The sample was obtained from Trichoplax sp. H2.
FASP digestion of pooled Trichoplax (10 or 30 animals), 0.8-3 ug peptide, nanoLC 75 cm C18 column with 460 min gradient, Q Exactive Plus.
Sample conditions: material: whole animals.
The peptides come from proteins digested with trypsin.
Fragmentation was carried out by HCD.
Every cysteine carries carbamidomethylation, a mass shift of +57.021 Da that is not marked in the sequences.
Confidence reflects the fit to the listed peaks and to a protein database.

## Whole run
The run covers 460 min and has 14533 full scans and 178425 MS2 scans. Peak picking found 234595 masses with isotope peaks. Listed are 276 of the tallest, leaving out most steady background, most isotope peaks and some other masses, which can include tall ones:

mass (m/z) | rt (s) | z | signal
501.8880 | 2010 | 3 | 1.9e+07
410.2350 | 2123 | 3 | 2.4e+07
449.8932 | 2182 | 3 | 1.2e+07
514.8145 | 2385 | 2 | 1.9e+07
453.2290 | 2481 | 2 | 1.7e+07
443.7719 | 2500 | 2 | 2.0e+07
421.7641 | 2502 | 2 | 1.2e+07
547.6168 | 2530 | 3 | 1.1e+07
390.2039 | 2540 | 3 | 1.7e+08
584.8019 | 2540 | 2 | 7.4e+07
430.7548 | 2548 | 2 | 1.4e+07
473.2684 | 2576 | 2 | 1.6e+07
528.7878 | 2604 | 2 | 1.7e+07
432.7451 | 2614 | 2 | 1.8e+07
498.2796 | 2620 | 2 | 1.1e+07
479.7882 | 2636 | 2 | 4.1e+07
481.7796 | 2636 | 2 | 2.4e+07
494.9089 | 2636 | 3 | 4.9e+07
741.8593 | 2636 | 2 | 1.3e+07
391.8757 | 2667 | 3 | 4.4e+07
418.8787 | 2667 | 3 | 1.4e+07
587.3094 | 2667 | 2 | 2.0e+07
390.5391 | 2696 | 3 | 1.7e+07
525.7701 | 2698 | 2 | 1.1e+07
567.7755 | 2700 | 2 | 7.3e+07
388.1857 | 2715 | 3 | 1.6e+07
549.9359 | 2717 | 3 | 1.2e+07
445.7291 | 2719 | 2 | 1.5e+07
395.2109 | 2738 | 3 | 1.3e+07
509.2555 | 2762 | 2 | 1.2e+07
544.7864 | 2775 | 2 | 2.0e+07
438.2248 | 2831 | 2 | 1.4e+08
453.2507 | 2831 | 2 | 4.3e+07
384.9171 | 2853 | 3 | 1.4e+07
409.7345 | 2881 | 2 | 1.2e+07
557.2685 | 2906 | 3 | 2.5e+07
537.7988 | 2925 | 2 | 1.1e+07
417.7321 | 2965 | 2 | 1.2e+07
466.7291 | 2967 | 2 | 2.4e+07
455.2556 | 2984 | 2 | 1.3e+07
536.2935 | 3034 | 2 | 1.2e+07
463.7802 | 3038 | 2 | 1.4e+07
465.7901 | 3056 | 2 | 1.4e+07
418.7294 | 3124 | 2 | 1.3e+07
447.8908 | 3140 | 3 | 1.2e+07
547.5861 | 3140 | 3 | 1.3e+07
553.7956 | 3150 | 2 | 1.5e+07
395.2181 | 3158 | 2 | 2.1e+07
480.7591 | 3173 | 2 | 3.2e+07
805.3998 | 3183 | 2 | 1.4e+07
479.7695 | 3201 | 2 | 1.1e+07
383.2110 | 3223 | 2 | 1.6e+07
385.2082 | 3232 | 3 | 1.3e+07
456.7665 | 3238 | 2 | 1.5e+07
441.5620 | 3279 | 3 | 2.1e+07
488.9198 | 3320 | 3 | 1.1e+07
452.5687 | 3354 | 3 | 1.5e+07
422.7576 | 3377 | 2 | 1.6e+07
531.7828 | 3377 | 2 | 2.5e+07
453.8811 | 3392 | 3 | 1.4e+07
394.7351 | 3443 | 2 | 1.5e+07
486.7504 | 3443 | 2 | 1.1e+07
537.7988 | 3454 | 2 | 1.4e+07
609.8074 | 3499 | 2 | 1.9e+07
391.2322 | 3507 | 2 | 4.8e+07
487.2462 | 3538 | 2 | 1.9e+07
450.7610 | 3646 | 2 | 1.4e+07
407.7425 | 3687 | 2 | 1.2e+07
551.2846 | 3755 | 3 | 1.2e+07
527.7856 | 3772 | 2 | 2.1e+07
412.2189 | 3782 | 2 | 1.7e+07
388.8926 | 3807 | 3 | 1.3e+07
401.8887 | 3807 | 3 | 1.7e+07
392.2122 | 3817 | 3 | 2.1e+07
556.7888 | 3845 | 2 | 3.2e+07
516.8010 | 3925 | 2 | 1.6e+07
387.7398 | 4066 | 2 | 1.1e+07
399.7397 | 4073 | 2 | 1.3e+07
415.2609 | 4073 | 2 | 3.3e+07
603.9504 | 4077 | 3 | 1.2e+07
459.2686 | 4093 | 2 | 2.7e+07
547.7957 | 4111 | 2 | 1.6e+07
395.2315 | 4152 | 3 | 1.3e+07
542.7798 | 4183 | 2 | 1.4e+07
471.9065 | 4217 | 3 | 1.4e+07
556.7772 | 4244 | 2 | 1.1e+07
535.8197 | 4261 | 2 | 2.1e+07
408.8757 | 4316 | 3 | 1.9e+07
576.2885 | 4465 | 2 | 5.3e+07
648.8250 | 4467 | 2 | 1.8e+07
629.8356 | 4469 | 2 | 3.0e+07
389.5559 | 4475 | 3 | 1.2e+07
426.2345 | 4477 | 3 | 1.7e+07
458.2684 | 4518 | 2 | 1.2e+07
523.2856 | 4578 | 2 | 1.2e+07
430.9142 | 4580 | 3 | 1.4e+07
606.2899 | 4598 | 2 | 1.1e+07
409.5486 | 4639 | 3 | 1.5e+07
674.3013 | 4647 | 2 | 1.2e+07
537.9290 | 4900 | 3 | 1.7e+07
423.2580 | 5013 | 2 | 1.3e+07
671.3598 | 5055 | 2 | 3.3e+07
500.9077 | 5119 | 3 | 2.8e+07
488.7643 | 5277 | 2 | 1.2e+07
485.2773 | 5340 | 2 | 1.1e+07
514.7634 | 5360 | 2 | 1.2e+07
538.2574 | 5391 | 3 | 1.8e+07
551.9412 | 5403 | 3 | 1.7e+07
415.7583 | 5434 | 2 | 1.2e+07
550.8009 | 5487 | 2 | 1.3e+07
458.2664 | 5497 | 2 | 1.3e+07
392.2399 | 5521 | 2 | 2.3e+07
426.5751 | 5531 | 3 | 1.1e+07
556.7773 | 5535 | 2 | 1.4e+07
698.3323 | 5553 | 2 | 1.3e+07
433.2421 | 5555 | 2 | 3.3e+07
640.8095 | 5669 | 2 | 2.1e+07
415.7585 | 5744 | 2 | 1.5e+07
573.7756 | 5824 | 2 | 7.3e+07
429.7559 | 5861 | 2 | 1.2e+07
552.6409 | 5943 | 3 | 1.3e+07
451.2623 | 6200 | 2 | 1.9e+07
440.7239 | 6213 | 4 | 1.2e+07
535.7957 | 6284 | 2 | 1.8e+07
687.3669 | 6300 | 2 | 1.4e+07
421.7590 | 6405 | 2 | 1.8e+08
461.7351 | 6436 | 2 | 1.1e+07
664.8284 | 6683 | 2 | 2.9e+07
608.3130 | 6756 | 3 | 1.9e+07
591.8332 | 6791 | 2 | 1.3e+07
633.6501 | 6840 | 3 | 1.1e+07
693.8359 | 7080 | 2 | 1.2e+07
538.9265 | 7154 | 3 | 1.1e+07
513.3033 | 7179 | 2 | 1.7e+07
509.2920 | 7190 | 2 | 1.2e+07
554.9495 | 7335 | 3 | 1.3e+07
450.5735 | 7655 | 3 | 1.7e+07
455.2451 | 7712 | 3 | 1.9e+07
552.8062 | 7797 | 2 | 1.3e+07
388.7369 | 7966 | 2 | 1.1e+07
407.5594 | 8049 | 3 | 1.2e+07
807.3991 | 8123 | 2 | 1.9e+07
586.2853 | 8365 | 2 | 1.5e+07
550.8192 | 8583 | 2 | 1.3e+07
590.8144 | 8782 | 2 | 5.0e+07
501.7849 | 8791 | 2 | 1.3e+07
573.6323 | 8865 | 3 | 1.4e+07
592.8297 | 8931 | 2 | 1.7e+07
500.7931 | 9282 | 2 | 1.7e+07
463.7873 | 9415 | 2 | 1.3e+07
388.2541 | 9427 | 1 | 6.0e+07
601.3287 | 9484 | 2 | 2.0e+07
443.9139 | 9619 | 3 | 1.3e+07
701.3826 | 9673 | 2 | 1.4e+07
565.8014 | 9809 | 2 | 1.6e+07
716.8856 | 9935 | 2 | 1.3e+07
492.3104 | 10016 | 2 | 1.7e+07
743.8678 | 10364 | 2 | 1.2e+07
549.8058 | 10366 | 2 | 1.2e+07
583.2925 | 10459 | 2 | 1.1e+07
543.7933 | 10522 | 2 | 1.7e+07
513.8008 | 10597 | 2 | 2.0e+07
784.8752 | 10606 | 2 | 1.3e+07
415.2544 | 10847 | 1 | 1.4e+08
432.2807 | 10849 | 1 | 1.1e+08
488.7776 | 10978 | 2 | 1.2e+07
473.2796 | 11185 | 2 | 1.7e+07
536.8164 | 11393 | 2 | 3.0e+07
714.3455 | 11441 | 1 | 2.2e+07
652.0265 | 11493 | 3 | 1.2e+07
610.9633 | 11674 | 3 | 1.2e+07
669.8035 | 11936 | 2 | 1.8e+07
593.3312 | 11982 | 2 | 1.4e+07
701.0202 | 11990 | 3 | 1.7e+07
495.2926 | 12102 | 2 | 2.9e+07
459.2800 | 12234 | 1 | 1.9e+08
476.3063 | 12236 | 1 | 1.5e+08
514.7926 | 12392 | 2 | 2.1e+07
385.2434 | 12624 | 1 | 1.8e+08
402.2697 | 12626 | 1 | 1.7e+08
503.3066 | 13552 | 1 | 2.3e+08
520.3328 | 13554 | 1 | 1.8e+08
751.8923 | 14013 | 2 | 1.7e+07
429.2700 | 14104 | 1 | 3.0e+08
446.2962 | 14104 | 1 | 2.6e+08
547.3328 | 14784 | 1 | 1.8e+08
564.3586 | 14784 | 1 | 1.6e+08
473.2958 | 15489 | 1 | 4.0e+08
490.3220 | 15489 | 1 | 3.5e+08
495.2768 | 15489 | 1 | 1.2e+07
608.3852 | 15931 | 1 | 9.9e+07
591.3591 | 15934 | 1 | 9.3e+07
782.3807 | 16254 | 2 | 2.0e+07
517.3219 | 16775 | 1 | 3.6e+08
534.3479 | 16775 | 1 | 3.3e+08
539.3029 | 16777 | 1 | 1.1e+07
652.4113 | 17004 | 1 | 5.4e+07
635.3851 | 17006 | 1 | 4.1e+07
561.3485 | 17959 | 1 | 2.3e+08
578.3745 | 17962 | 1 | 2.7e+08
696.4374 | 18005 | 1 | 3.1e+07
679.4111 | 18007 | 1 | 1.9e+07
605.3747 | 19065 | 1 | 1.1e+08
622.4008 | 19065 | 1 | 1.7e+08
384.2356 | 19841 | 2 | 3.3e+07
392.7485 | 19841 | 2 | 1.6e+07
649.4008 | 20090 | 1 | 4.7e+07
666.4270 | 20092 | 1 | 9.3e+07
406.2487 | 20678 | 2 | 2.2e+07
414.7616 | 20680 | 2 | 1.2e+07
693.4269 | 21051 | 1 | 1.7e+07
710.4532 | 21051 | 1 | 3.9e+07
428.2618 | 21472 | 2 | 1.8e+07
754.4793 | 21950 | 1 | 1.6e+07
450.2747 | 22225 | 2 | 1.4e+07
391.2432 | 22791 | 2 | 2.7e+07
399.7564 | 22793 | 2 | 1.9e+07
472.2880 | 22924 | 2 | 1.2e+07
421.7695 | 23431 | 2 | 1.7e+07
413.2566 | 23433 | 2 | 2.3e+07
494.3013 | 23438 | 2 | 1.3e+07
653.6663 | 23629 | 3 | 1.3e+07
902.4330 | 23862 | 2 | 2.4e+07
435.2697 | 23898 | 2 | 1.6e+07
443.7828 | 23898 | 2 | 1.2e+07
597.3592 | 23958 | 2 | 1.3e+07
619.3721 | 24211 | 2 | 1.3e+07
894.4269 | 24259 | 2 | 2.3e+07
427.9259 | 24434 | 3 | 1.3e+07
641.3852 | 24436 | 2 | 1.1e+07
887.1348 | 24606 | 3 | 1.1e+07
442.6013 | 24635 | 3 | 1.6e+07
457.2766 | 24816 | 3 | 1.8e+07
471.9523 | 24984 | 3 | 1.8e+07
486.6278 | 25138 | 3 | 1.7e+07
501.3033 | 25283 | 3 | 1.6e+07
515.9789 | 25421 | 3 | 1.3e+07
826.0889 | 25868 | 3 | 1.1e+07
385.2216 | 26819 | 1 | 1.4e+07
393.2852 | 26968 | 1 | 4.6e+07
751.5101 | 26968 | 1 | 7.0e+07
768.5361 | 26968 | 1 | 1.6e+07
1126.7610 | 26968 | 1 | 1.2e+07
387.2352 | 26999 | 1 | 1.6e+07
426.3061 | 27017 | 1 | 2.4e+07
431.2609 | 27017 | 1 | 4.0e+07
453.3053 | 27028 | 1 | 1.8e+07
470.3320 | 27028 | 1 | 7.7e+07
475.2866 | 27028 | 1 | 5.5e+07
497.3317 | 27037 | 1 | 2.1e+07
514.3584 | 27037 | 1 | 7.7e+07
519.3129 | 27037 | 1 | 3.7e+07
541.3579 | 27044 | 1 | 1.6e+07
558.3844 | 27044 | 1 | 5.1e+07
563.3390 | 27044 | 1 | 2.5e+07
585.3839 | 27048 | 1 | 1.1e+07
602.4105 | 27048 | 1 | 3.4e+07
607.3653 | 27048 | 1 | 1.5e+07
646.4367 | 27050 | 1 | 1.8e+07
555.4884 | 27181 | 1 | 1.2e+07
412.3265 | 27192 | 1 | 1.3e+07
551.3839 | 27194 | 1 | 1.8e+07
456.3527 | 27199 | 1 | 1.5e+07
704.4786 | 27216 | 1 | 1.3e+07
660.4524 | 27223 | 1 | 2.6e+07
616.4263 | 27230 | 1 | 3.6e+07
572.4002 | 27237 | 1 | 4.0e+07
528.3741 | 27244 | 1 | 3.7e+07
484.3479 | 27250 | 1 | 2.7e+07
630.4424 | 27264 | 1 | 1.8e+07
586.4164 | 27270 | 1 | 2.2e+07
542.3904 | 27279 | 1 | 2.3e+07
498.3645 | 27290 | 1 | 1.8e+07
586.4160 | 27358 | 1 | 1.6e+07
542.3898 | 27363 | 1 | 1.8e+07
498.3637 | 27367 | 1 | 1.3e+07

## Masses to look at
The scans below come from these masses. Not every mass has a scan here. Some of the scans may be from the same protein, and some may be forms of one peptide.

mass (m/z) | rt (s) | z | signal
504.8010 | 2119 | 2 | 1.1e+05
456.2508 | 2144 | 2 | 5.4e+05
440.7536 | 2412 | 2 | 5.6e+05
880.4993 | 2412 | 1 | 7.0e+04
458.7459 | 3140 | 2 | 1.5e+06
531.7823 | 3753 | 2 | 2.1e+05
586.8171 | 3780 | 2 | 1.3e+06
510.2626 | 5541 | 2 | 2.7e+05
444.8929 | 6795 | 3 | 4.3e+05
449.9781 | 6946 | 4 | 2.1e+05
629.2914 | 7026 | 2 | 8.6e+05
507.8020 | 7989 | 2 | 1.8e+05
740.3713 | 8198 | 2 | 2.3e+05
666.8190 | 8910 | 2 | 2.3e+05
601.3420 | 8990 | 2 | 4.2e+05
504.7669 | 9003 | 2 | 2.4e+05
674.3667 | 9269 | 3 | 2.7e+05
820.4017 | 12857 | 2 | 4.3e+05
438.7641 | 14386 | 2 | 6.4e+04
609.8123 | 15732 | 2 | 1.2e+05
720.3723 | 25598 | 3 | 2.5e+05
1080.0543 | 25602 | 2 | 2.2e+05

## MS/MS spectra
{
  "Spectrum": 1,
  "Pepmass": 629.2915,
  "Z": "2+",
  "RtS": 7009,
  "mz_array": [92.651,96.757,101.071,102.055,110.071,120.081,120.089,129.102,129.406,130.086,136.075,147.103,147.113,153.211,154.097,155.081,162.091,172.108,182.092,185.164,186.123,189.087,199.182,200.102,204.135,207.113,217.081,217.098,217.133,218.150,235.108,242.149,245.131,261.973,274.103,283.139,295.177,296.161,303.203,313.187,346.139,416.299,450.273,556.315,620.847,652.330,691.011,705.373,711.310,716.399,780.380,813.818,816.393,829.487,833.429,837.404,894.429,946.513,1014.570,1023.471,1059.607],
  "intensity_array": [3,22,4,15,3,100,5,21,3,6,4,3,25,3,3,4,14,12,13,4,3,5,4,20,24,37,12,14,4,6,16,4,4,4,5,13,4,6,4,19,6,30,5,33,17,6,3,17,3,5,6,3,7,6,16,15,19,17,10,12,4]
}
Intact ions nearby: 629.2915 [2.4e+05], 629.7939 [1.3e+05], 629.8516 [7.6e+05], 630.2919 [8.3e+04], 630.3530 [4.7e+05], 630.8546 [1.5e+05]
Best match: FSEGGGASDFVGK (high, 99%)
Source protein: Sorting nexin-2 (TRIADDRAFT_22154, B3RSC5, Trichoplax adhaerens)
Annotated peaks: Imm-F 120.08, a2 207.11, y1 147.11, y2 204.14, y1-H2O 129.10, y10 894.43, b2 235.11, Imm-E 102.06, y9 837.40, b2-H2O 217.10, internal-SE 217.08, y11 1023.47, b3-H2O 346.14, y8 780.38, y6 652.33, y1-NH3 130.09, internal-SE-CO 189.09, internal-SEG 274.10, y4 450.27, y3 303.20, y2-H2O 186.12

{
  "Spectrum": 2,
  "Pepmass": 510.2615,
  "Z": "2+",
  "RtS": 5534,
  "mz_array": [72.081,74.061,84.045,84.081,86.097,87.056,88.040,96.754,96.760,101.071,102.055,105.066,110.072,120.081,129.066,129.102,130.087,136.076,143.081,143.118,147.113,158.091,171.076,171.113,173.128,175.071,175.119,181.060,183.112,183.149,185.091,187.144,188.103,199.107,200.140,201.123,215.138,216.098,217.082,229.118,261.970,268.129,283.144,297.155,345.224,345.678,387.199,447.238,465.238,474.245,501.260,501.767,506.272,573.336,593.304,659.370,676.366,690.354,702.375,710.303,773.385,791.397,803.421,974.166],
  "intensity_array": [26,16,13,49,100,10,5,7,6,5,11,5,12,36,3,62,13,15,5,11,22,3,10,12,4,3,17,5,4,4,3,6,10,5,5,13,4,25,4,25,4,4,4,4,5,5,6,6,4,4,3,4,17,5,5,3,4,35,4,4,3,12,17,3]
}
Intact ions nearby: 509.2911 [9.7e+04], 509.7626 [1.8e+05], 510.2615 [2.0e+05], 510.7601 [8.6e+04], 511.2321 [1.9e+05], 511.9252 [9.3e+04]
Best match: IDTPSPYAR (high, 99%)
Source protein: Retinol dehydrogenase 13 (TRIADDRAFT_26230, B3RZ14, Trichoplax adhaerens)
Annotated peaks: Imm-L/I 86.10, y6 690.35, b2 229.12, y4 506.27, y1 175.12, Imm-T 74.06, Imm-Y 136.08, a2 201.12, y7 791.40, y7-H2O 2+ 387.20, Imm-D 88.04, y5 593.30, y6 2+ 345.68, y5 2+ 297.16, y1-NH3 158.09, y7-H2O 773.39, precursor-H2O 2+ 501.26

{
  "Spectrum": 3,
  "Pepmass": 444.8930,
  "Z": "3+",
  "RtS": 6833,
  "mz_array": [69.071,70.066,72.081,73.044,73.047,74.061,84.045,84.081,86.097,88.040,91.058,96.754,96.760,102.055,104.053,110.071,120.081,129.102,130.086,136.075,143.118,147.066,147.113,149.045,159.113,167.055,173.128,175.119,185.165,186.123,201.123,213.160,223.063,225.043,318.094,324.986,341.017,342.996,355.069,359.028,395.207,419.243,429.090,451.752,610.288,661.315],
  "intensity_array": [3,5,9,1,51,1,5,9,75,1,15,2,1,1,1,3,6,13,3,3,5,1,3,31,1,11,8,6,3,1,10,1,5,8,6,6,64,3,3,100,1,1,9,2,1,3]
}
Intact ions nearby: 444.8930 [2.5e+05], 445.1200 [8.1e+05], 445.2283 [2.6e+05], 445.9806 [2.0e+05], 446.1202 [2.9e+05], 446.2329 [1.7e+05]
Best match: ISDDIKDEIER (high, 99%)
Source protein: Sorting nexin-2 (TRIADDRAFT_22154, B3RSC5, Trichoplax adhaerens)
Annotated peaks: Imm-L/I 86.10, b2 201.12, Imm-K-NH3 84.08, a2 173.13, y1 175.12, internal-SDD 318.09, Imm-E-H2O 84.05, y5 661.32, y7 2+ 451.75, Imm-D 88.04, Imm-E 102.06, y10 2+ 610.29, y6 2+ 395.21

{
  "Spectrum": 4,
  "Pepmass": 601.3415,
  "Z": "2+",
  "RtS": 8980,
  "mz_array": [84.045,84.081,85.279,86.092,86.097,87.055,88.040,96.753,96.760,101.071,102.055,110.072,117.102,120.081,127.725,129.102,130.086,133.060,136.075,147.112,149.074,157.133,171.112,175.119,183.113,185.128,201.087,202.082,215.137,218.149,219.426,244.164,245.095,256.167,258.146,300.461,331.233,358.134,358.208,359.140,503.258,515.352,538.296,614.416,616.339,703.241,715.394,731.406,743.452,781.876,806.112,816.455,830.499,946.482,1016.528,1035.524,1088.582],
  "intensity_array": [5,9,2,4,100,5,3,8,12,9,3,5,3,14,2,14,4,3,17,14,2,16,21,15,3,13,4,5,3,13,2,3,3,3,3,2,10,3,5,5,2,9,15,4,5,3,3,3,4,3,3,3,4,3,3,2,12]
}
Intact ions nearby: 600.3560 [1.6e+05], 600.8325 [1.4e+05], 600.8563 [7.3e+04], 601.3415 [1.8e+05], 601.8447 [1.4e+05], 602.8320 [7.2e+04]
Best match: IGSNSEVALLAK (high, 99%)
Source protein: mannose-6-phosphate isomerase (TRIADDRAFT_30639, B3S7P3, Trichoplax adhaerens)
Annotated peaks: Imm-L/I 86.10, b2 171.11, internal-AL-CO 157.13, y1-H2O 129.10, y1 147.11, internal-AL 185.13, y2 218.15, y11 1088.58, y3 331.23, y5 515.35, Imm-K-NH3 84.08, Imm-N 87.06, internal-SN 202.08, Imm-E-H2O 84.05, y8 830.50, y6 614.42, y7 743.45, y1-NH3 130.09, b3 258.15, Imm-E 102.06

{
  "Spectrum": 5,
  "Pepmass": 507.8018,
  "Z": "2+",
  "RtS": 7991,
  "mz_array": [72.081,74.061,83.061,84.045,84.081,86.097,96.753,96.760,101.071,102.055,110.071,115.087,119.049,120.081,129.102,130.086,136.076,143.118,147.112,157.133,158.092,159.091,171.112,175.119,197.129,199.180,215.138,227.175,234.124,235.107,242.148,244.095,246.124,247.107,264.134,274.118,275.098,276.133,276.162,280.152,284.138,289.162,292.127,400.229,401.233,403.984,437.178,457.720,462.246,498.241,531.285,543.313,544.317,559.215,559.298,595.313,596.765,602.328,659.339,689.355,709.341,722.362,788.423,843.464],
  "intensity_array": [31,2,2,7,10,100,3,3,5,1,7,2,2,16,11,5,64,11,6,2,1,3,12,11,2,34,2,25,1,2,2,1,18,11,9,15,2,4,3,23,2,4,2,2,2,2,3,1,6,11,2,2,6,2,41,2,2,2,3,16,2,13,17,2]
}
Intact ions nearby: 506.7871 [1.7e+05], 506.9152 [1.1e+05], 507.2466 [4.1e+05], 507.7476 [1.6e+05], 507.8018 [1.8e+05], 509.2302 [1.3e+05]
Best match: ILVSAIENR (high, 99%)
Source protein: NIF3-like protein 1 (TRIADDRAFT_28889, B3S4G2, Trichoplax adhaerens)
Annotated peaks: Imm-L/I 86.10, a2 199.18, Imm-V 72.08, b2 227.18, y7 788.42, y6 689.36, y1 175.12, Imm-E-H2O 84.05, y2 289.16, y5 602.33, y4 531.29, y1-NH3 158.09, Imm-E 102.06

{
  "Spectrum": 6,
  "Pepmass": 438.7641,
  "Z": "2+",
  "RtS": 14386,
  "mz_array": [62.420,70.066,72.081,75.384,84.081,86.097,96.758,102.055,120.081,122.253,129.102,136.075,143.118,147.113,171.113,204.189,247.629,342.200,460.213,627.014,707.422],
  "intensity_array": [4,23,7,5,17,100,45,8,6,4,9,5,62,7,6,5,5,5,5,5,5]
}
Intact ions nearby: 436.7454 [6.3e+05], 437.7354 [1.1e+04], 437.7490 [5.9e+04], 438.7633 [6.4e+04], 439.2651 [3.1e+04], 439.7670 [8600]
Best match: not identified

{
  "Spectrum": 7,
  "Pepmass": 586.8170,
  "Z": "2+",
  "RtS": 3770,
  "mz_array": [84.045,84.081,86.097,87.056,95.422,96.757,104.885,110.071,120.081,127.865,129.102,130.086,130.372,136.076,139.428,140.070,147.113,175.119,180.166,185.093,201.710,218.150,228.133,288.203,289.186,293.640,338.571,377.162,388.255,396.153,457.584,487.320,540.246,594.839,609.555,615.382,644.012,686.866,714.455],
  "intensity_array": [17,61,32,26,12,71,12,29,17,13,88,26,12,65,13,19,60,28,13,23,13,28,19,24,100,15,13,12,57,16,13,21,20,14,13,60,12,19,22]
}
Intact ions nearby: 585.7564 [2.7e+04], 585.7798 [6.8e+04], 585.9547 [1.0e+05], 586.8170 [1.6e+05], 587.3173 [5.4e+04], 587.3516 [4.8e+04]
Best match: ETNNVQVVAAK (high, 99%)
Source protein: Retinol dehydrogenase 13 (TRIADDRAFT_26230, B3RZ14, Trichoplax adhaerens)
Annotated peaks: y3 289.19, y1-H2O 129.10, Imm-K-NH3 84.08, y1 147.11, y6 615.38, y4 388.26, y2 218.15, y1-NH3 130.09, Imm-N 87.06, y7 714.46, y5 487.32, b5-H2O 540.25, Imm-E-H2O 84.05

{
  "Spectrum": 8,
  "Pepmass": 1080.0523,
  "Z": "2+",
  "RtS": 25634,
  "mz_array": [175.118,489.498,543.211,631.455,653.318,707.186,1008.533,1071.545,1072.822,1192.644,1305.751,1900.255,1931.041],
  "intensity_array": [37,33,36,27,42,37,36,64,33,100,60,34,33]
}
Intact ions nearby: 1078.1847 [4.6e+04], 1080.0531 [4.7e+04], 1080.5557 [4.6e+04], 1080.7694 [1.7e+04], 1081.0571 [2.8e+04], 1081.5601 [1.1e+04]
Best match: QTQSDFFLLAELLSDYIR (fairly high, 90%)
Source protein: Sorting nexin-2 (TRIADDRAFT_22154, B3RSC5, Trichoplax adhaerens)
Annotated peaks: y10 1192.64, precursor-NH3 2+ 1071.55, y11 1305.75, y5 653.32, y1 175.12, b5-NH3 543.21, y8 1008.53

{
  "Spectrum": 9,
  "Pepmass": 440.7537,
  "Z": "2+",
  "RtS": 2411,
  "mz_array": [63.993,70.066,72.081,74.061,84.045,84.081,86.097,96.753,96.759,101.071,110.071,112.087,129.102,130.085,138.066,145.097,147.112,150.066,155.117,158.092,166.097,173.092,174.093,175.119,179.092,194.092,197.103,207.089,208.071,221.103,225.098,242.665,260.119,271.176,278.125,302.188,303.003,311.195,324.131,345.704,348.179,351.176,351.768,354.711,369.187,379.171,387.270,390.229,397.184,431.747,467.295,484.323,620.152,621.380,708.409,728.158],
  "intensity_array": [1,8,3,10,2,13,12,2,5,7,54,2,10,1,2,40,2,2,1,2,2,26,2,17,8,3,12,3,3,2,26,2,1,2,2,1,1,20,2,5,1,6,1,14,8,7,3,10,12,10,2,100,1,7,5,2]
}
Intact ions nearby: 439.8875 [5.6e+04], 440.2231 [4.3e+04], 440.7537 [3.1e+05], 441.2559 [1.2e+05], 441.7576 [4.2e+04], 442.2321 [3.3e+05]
Best match: TASHPVLR (high, 99%)
Source protein: Sorting nexin-2 (TRIADDRAFT_22154, B3RSC5, Trichoplax adhaerens)
Annotated peaks: y4 484.32, Imm-H 110.07, a2 145.10, b2 173.09, internal-SH 225.10, y5 2+ 311.20, y1 175.12, y6 2+ 354.71, Imm-L/I 86.10, internal-SH-CO 197.10, b4 397.18, a1 74.06, y7 2+ 390.23, precursor-H2O 2+ 431.75, Imm-P 70.07, a4 369.19, y5 621.38, b4-H2O 379.17, y6-H2O 2+ 345.70, y6 708.41, Imm-V 72.08, y3 387.27, internal-SH-H2O 207.09, y4-NH3 467.30, y4 2+ 242.67, Imm-R-NH3 112.09, y2-NH3 271.18, y1-NH3 158.09

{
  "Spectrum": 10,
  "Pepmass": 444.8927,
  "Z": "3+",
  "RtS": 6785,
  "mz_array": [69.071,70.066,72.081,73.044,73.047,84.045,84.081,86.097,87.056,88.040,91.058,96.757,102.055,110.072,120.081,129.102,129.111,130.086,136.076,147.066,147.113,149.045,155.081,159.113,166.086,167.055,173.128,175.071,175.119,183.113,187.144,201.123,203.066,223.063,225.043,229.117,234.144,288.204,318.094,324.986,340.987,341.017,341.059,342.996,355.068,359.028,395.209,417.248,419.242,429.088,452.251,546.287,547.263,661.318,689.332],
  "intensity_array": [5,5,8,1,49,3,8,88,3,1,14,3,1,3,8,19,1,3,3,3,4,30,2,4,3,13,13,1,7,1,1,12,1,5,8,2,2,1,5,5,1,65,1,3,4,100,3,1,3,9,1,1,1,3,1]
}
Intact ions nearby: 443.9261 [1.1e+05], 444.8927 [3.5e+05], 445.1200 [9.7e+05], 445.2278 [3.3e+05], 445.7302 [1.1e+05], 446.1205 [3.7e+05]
Same precursor as scan 3. Shared peaks include scan 3's b2, y1, y5 and y6 2+.
Best match: ISDDIKDEIER (high, 99%)
Source protein: Sorting nexin-2 (TRIADDRAFT_22154, B3RSC5, Trichoplax adhaerens)
Annotated peaks: Imm-L/I 86.10, a2 173.13, b2 201.12, Imm-K-NH3 84.08, y1 175.12, internal-SDD 318.09, y5 661.32, y6 2+ 395.21, Imm-E-H2O 84.05, Imm-E 102.06, y4 546.29, y3 417.25, b2-H2O 183.11, Imm-D 88.04

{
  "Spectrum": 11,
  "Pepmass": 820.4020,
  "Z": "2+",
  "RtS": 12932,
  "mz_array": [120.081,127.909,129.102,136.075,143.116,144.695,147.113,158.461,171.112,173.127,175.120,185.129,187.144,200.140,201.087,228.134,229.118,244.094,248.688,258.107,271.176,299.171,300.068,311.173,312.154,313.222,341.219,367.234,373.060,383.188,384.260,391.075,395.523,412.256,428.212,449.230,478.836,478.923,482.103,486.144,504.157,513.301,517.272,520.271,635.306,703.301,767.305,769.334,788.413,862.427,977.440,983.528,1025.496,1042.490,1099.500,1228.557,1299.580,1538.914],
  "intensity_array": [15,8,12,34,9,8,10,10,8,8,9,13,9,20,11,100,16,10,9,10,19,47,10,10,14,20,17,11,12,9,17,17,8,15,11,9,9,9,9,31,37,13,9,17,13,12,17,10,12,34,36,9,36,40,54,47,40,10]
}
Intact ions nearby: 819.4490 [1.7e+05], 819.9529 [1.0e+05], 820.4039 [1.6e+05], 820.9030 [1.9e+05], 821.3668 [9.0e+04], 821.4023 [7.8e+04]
Best match: GGILAEGPFYDASTNK (high, 99%)
Source protein: Regucalcin (TRIADDRAFT_54463, B3RS39, Trichoplax adhaerens)
Annotated peaks: b3 228.13, y10 1099.50, y11 1228.56, y12 1299.58, y9 1042.49, Imm-Y 136.08, a3 200.14, a4 313.22, y5 520.27, a5 384.26, b4 341.22, Imm-F 120.08, b5 412.26, y6 635.31, y1-H2O 129.10, internal-AEG 258.11, y1 147.11, y4 449.23

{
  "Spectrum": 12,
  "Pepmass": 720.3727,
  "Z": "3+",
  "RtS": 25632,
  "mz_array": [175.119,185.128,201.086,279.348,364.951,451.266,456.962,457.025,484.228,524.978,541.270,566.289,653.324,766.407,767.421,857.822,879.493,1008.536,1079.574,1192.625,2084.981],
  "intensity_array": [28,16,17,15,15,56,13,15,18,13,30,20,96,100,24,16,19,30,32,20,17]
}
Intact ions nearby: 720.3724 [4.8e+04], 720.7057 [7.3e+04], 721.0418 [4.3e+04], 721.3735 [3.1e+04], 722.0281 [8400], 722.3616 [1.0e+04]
The same neutral mass as scan 8, at another charge and at about the same time. Recurring here: that scan's y1, y5 and y8.
Best match: QTQSDFFLLAELLSDYIR (fairly high, 90%)
Source protein: Sorting nexin-2 (TRIADDRAFT_22154, B3RSC5, Trichoplax adhaerens)
Annotated peaks: y6 766.41, y5 653.32, y3 451.27, y9 1079.57, y8 1008.54, y1 175.12, y4 566.29, y7 879.49, internal-AE 201.09, internal-LA 185.13

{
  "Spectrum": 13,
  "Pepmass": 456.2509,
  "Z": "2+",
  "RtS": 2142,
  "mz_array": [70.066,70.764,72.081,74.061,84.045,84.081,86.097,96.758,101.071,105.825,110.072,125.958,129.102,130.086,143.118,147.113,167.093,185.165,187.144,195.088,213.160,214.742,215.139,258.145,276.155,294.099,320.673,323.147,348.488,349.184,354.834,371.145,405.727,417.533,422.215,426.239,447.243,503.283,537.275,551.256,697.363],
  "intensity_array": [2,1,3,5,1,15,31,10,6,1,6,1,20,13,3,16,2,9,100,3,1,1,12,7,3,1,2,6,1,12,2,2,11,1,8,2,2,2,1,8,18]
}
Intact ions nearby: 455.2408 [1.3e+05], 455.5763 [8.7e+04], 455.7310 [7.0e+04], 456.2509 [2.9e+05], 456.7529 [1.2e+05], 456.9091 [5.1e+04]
Best match: TLGHQVEK (high, 99%)
Source protein: Sorting nexin-2 (TRIADDRAFT_22154, B3RSC5, Trichoplax adhaerens)
Annotated peaks: a2 187.14, Imm-L/I 86.10, y1-H2O 129.10, y6 697.36, y1 147.11, Imm-K-NH3 84.08, y1-NH3 130.09, y6 2+ 349.18, b2 215.14, y7 2+ 405.73, internal-GHQV 422.22, y2-H2O 258.15, Imm-H 110.07, internal-GHQ 323.15, Imm-Q 101.07, a1 74.06, internal-GH 195.09, y2 276.16, Imm-V 72.08, precursor-H2O 2+ 447.24, y4 503.28, y5 2+ 320.67, internal-GH-CO 167.09, Imm-E-H2O 84.05, b5 537.28

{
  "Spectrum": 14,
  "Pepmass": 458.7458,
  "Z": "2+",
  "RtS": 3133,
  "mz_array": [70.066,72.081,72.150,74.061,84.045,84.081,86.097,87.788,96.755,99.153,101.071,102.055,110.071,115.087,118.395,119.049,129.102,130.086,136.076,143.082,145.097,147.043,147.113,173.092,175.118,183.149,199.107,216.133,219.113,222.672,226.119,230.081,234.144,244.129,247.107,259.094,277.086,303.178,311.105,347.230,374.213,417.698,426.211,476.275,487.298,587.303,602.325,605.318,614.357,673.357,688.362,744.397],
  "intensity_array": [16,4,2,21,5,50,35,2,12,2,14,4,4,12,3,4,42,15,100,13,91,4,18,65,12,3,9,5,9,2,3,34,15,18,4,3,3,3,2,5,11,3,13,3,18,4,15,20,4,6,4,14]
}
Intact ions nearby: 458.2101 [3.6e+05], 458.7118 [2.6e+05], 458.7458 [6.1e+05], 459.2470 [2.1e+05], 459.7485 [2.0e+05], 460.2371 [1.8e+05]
Best match: TAAADLAQR (high, 99%)
Source protein: Retinol dehydrogenase 13 (TRIADDRAFT_26230, B3RZ14, Trichoplax adhaerens)
Annotated peaks: a2 145.10, b2 173.09, Imm-L/I 86.10, a1 74.06, b3 244.13, y4 487.30, y5 602.33, y7 744.40, Imm-Q 101.07, internal-AA 143.08, y1 175.12, internal-AA-CO 115.09, y3 374.21, y6 673.36, Imm-Q-NH3 84.05, a3 216.13, b3-H2O 226.12, y2 303.18

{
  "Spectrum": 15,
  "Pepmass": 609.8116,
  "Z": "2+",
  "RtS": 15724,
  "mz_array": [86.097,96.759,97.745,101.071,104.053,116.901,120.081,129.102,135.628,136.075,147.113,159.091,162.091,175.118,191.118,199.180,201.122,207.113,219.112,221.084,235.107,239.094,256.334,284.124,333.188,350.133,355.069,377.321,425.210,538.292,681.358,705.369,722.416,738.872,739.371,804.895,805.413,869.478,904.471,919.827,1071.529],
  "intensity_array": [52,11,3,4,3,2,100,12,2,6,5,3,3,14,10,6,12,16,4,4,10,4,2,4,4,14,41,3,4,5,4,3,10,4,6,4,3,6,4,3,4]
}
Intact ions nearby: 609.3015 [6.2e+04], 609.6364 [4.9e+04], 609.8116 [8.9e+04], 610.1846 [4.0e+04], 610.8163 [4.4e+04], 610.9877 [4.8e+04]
Best match: FSDFLALYSR (high, 99%)
Source protein: Sorting nexin-2 (TRIADDRAFT_22154, B3RSC5, Trichoplax adhaerens)
Annotated peaks: Imm-F 120.08, Imm-L/I 86.10, a2 207.11, b3 350.13, y1 175.12, y6 722.42, b2 235.11, y7 869.48, Imm-Y 136.08, y4 538.29, y3 425.21, y9 1071.53

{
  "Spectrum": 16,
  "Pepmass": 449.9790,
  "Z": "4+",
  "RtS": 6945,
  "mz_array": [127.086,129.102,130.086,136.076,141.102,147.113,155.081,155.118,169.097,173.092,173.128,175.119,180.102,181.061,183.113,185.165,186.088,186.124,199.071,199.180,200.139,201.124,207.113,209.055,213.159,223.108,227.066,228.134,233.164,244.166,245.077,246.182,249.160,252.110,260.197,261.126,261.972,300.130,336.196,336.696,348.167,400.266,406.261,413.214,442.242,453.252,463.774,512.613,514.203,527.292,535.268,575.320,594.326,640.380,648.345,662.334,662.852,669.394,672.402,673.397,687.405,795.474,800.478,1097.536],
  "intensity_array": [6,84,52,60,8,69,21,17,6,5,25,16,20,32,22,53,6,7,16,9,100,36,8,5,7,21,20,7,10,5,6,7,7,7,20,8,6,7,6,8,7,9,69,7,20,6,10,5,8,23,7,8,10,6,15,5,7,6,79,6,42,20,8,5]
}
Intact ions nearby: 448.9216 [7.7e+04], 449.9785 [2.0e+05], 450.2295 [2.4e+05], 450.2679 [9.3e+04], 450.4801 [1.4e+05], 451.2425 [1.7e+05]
Best match: EDEVHNFDARPGAIVK (high, 98%)
Source protein: Regucalcin (TRIADDRAFT_54463, B3RS39, Trichoplax adhaerens)
Annotated peaks: y1-H2O 129.10, y8 2+ 406.26, y1 147.11, y1-NH3 130.09, b2-H2O 227.07, y12 3+ 442.24, y9 2+ 463.77, y11 2+ 594.33, internal-HNFD 514.20, y2 246.18, b2 245.08, y5 2+ 244.17

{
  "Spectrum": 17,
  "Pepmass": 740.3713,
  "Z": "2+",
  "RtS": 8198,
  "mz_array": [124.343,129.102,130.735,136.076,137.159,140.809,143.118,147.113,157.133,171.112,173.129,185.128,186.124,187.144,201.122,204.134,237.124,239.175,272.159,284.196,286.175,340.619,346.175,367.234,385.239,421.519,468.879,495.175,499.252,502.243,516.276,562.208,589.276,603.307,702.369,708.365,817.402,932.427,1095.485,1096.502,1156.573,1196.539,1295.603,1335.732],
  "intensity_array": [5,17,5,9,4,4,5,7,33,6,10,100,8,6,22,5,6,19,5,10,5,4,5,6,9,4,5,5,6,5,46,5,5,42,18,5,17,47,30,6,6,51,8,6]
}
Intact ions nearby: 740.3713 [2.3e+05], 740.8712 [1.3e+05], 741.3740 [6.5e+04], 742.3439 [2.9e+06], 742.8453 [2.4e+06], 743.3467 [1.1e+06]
Best match: IAVTYDDVSPNTGK (high, 99%)
Source protein: Regucalcin (TRIADDRAFT_54463, B3RS39, Trichoplax adhaerens)
Annotated peaks: b2 185.13, y11 1196.54, y9 932.43, y5 516.28, y6 603.31, a2 157.13, y10 1095.49, internal-VT 201.12, y7 702.37, y1-H2O 129.10, y8 817.40, b3 284.20, internal-VT-CO 173.13, Imm-Y 136.08, b4 385.24, y2-H2O 186.12, y12 1295.60, y1 147.11, y5-NH3 499.25, b4-H2O 367.23, internal-AV 171.11, y2 204.13, internal-AVT 272.16, internal-AV-CO 143.12

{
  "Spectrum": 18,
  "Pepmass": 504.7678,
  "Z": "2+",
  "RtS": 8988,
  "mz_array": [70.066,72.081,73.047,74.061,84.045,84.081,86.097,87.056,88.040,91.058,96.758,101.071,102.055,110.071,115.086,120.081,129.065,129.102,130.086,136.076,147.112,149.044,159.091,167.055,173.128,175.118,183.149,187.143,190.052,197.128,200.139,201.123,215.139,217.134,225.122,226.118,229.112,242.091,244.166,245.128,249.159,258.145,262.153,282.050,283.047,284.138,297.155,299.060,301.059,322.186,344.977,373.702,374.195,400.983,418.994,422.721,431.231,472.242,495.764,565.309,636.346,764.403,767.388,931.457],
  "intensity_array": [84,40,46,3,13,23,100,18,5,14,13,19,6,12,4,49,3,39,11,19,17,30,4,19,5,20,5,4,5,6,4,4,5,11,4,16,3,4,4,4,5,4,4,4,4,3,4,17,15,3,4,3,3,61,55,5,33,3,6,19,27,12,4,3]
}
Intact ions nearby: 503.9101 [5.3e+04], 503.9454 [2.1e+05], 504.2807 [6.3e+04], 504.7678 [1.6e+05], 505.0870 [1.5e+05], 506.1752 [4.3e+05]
Best match: FPQAGSVFR (medium, 80%)
Source protein: Regucalcin (TRIADDRAFT_54463, B3RS39, Trichoplax adhaerens), if the peptide is right
Annotated peaks: Imm-P 70.07, Imm-F 120.08, Imm-V 72.08, y8 2+ 431.23, y6 636.35, y1 175.12, Imm-Q 101.07, y5 565.31, Imm-Q-NH3 84.05, y7 764.40, a2 217.13, precursor-H2O 2+ 495.76, y8-NH3 2+ 422.72, b2 245.13, internal-PQA 297.16, y7-H2O 2+ 373.70, y2 322.19, y7-NH3 2+ 374.20

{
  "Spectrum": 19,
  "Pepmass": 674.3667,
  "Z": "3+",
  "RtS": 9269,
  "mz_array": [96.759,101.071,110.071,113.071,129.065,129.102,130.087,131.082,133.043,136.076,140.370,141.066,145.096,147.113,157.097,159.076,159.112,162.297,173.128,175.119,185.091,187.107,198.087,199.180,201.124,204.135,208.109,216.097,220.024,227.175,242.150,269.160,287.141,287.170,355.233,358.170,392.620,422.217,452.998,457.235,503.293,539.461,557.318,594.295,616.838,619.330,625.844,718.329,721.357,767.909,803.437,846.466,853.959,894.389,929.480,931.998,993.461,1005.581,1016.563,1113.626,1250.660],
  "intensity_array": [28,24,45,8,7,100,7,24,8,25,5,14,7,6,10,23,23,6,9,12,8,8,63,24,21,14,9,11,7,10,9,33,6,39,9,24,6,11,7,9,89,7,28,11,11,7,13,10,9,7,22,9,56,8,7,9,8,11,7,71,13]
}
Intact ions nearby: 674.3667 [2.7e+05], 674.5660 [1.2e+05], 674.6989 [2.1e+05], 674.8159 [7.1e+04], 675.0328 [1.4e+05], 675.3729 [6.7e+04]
Best match: GTGVTANAVHPGLVQTETLR (high, 99%)
Source protein: Retinol dehydrogenase 13 (TRIADDRAFT_26230, B3RZ14, Trichoplax adhaerens)
Annotated peaks: y10 1113.63, b3-H2O 198.09, y16 2+ 853.96, Imm-H 110.07, y10 2+ 557.32, internal-TANA 358.17, Imm-Q 101.07, a2 131.08, b2 159.08, y15 2+ 803.44, b2-H2O 141.07, y11 1250.66, y11 2+ 625.84, y1 175.12, y11-H2O 2+ 616.84, b3 216.10, y18 2+ 932.00, y7 846.47, y9 1016.56, y5 619.33, y14 2+ 767.91

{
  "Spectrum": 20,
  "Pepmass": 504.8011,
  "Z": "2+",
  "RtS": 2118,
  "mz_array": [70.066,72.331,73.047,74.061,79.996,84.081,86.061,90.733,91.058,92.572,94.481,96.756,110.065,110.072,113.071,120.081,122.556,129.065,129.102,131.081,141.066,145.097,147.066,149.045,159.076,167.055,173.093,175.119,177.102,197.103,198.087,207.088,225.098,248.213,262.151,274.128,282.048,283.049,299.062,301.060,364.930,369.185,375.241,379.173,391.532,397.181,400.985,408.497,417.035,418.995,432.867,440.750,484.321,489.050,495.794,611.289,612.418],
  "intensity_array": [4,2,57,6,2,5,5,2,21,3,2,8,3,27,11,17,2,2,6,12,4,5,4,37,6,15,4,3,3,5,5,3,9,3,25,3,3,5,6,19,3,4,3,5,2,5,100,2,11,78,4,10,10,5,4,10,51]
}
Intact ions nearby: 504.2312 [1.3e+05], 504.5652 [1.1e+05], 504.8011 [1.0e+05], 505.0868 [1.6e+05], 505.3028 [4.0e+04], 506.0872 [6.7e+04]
Compared with scan 9, this peptide measures about 128.09 Da heavier. The peaks in common include scan 9's b2 and b4. Moved by the same mass, divided by the ion's charge: that scan's y4 to 612.42 (y5 here), y5 2+ to 375.24 (y6 2+ here).
Best match: TASHPVLRK (fairly high, 90%)
Source protein: Sorting nexin-2 (TRIADDRAFT_22154, B3RSC5, Trichoplax adhaerens)
Annotated peaks: y5 612.42, Imm-H 110.07, y1-H2O 129.10, a1 74.06, b4-H2O 379.17, b4 397.18, Imm-K-NH3 84.08, a2 145.10, b2 173.09, Imm-P 70.07, precursor-H2O 2+ 495.79, a4 369.19, y6 2+ 375.24

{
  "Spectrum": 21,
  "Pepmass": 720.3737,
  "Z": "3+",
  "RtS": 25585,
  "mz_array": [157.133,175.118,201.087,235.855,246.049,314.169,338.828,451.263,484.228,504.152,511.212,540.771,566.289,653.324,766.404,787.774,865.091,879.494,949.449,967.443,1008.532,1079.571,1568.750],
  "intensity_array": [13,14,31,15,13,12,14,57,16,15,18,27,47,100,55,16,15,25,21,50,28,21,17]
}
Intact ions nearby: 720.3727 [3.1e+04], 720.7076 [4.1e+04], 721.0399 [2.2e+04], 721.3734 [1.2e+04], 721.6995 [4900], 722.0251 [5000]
Same precursor as scan 12. Recurring here: that scan's y1, y3, y4, y5, y6, y7, y8 and y9.
Best match: QTQSDFFLLAELLSDYIR (high, 99%)
Source protein: Sorting nexin-2 (TRIADDRAFT_22154, B3RSC5, Trichoplax adhaerens)
Annotated peaks: y5 653.32, y3 451.26, y6 766.40, b8 967.44, y4 566.29, internal-AE 201.09, y8 1008.53, y7 879.49, b8-H2O 949.45, y9 1079.57, y1 175.12, internal-LAE 314.17

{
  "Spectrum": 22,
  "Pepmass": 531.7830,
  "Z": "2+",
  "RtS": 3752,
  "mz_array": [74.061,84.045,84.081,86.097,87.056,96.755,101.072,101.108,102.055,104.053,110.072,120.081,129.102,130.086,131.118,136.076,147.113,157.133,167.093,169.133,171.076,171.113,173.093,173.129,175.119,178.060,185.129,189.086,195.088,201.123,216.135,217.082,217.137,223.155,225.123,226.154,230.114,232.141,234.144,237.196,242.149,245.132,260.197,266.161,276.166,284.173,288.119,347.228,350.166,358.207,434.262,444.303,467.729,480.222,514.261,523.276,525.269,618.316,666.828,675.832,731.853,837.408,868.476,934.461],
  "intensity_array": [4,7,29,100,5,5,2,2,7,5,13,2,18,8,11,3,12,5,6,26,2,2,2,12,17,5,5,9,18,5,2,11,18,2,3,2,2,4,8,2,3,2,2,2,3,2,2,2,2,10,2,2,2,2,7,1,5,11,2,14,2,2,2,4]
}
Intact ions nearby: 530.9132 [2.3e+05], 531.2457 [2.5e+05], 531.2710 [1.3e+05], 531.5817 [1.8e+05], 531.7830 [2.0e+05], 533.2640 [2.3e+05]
Best match: GHGTLYSLSK (high, 98%)
Source protein: Regucalcin (TRIADDRAFT_54463, B3RS39, Trichoplax adhaerens)
Annotated peaks: Imm-L/I 86.10, Imm-K-NH3 84.08, b2 195.09, y1-H2O 129.10, Imm-H 110.07, y1 147.11, y1-NH3 130.09, y2 234.14, a2 167.09, Imm-T 74.06, Imm-Y 136.08, y8 868.48, y4 434.26, Imm-K 101.11, y2-H2O 216.14, y3 347.23

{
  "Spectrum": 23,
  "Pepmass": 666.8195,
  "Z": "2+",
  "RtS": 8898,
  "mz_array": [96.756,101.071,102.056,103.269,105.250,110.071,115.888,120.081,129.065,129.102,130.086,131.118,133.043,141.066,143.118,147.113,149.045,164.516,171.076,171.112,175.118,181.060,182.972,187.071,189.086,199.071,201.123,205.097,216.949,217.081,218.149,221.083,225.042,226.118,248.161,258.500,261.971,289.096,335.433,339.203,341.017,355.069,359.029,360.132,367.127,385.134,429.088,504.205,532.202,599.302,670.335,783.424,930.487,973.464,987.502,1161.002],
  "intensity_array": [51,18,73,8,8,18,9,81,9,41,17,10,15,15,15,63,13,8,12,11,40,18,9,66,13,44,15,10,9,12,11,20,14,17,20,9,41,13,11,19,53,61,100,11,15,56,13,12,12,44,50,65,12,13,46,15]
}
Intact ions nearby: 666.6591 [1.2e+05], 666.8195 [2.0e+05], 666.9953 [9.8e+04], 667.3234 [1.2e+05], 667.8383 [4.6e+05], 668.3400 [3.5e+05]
Best match: ESEGFLATSYTK (high, 99%)
Source protein: Retinol dehydrogenase 13 (TRIADDRAFT_26230, B3RZ14, Trichoplax adhaerens)
Annotated peaks: Imm-F 120.08, a1 102.06, internal-EG 187.07, y7 783.42, y1 147.11, b4-H2O 385.13, y6 670.34, y9 987.50, y5 599.30, b2-H2O 199.07, y1-H2O 129.10, y2 248.16, y1-NH3 130.09, a2 189.09, b2 217.08, b5-H2O 532.20, y8 930.49, internal-GF 205.10

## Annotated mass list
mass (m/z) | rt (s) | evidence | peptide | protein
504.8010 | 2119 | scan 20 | TASHPVLRK | Sorting nexin-2 (B3RSC5)
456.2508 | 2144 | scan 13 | TLGHQVEK | Sorting nexin-2 (B3RSC5)
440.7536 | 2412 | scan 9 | TASHPVLR | Sorting nexin-2 (B3RSC5)
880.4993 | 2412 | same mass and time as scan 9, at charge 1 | TASHPVLR | Sorting nexin-2 (B3RSC5)
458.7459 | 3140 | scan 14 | TAAADLAQR | Retinol dehydrogenase 13 (B3RZ14)
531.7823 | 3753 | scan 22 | GHGTLYSLSK | Regucalcin (B3RS39)
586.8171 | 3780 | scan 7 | ETNNVQVVAAK | Retinol dehydrogenase 13 (B3RZ14)
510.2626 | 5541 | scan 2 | IDTPSPYAR | Retinol dehydrogenase 13 (B3RZ14)
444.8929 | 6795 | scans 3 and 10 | ISDDIKDEIER | Sorting nexin-2 (B3RSC5)
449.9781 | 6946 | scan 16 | EDEVHNFDARPGAIVK | Regucalcin (B3RS39)
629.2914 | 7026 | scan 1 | FSEGGGASDFVGK | Sorting nexin-2 (B3RSC5)
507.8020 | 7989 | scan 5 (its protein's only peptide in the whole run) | ILVSAIENR | NIF3-like protein 1 (B3S4G2) (rests on one peptide)
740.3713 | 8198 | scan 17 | IAVTYDDVSPNTGK | Regucalcin (B3RS39)
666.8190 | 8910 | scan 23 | ESEGFLATSYTK | Retinol dehydrogenase 13 (B3RZ14)
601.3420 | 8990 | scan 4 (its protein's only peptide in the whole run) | IGSNSEVALLAK | mannose-6-phosphate isomerase (B3S7P3) (rests on one peptide)
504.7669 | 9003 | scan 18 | FPQAGSVFR (uncertain) | Regucalcin (B3RS39), if the peptide is right
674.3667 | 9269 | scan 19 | GTGVTANAVHPGLVQTETLR | Retinol dehydrogenase 13 (B3RZ14)
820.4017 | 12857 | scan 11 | GGILAEGPFYDASTNK | Regucalcin (B3RS39)
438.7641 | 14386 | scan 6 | unknown | -
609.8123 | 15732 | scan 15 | FSDFLALYSR | Sorting nexin-2 (B3RSC5)
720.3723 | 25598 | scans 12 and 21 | QTQSDFFLLAELLSDYIR | Sorting nexin-2 (B3RSC5)
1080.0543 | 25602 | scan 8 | QTQSDFFLLAELLSDYIR | Sorting nexin-2 (B3RSC5)

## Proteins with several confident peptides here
- Scans 1, 3, 8, 9, 10, 12, 13, 15, 20 and 21: 7 peptides of Sorting nexin-2 (TRIADDRAFT_22154, B3RSC5, Trichoplax adhaerens). These scans cover residues 43-52, 80-92, 104-112, 146-153, 240-257 and 326-336 of its 378 residues.
- Scans 2, 7, 14, 19 and 23: 5 peptides of Retinol dehydrogenase 13 (TRIADDRAFT_26230, B3RZ14, Trichoplax adhaerens). These scans cover residues 52-60, 84-94, 220-239, 243-254 and 296-304 of its 322 residues.
- Scans 11, 16, 17 and 22: 4 peptides of Regucalcin (TRIADDRAFT_54463, B3RS39, Trichoplax adhaerens). These scans cover residues 37-52, 72-87, 162-171 and 224-237 of its 337 residues. Scan 18 may belong here too.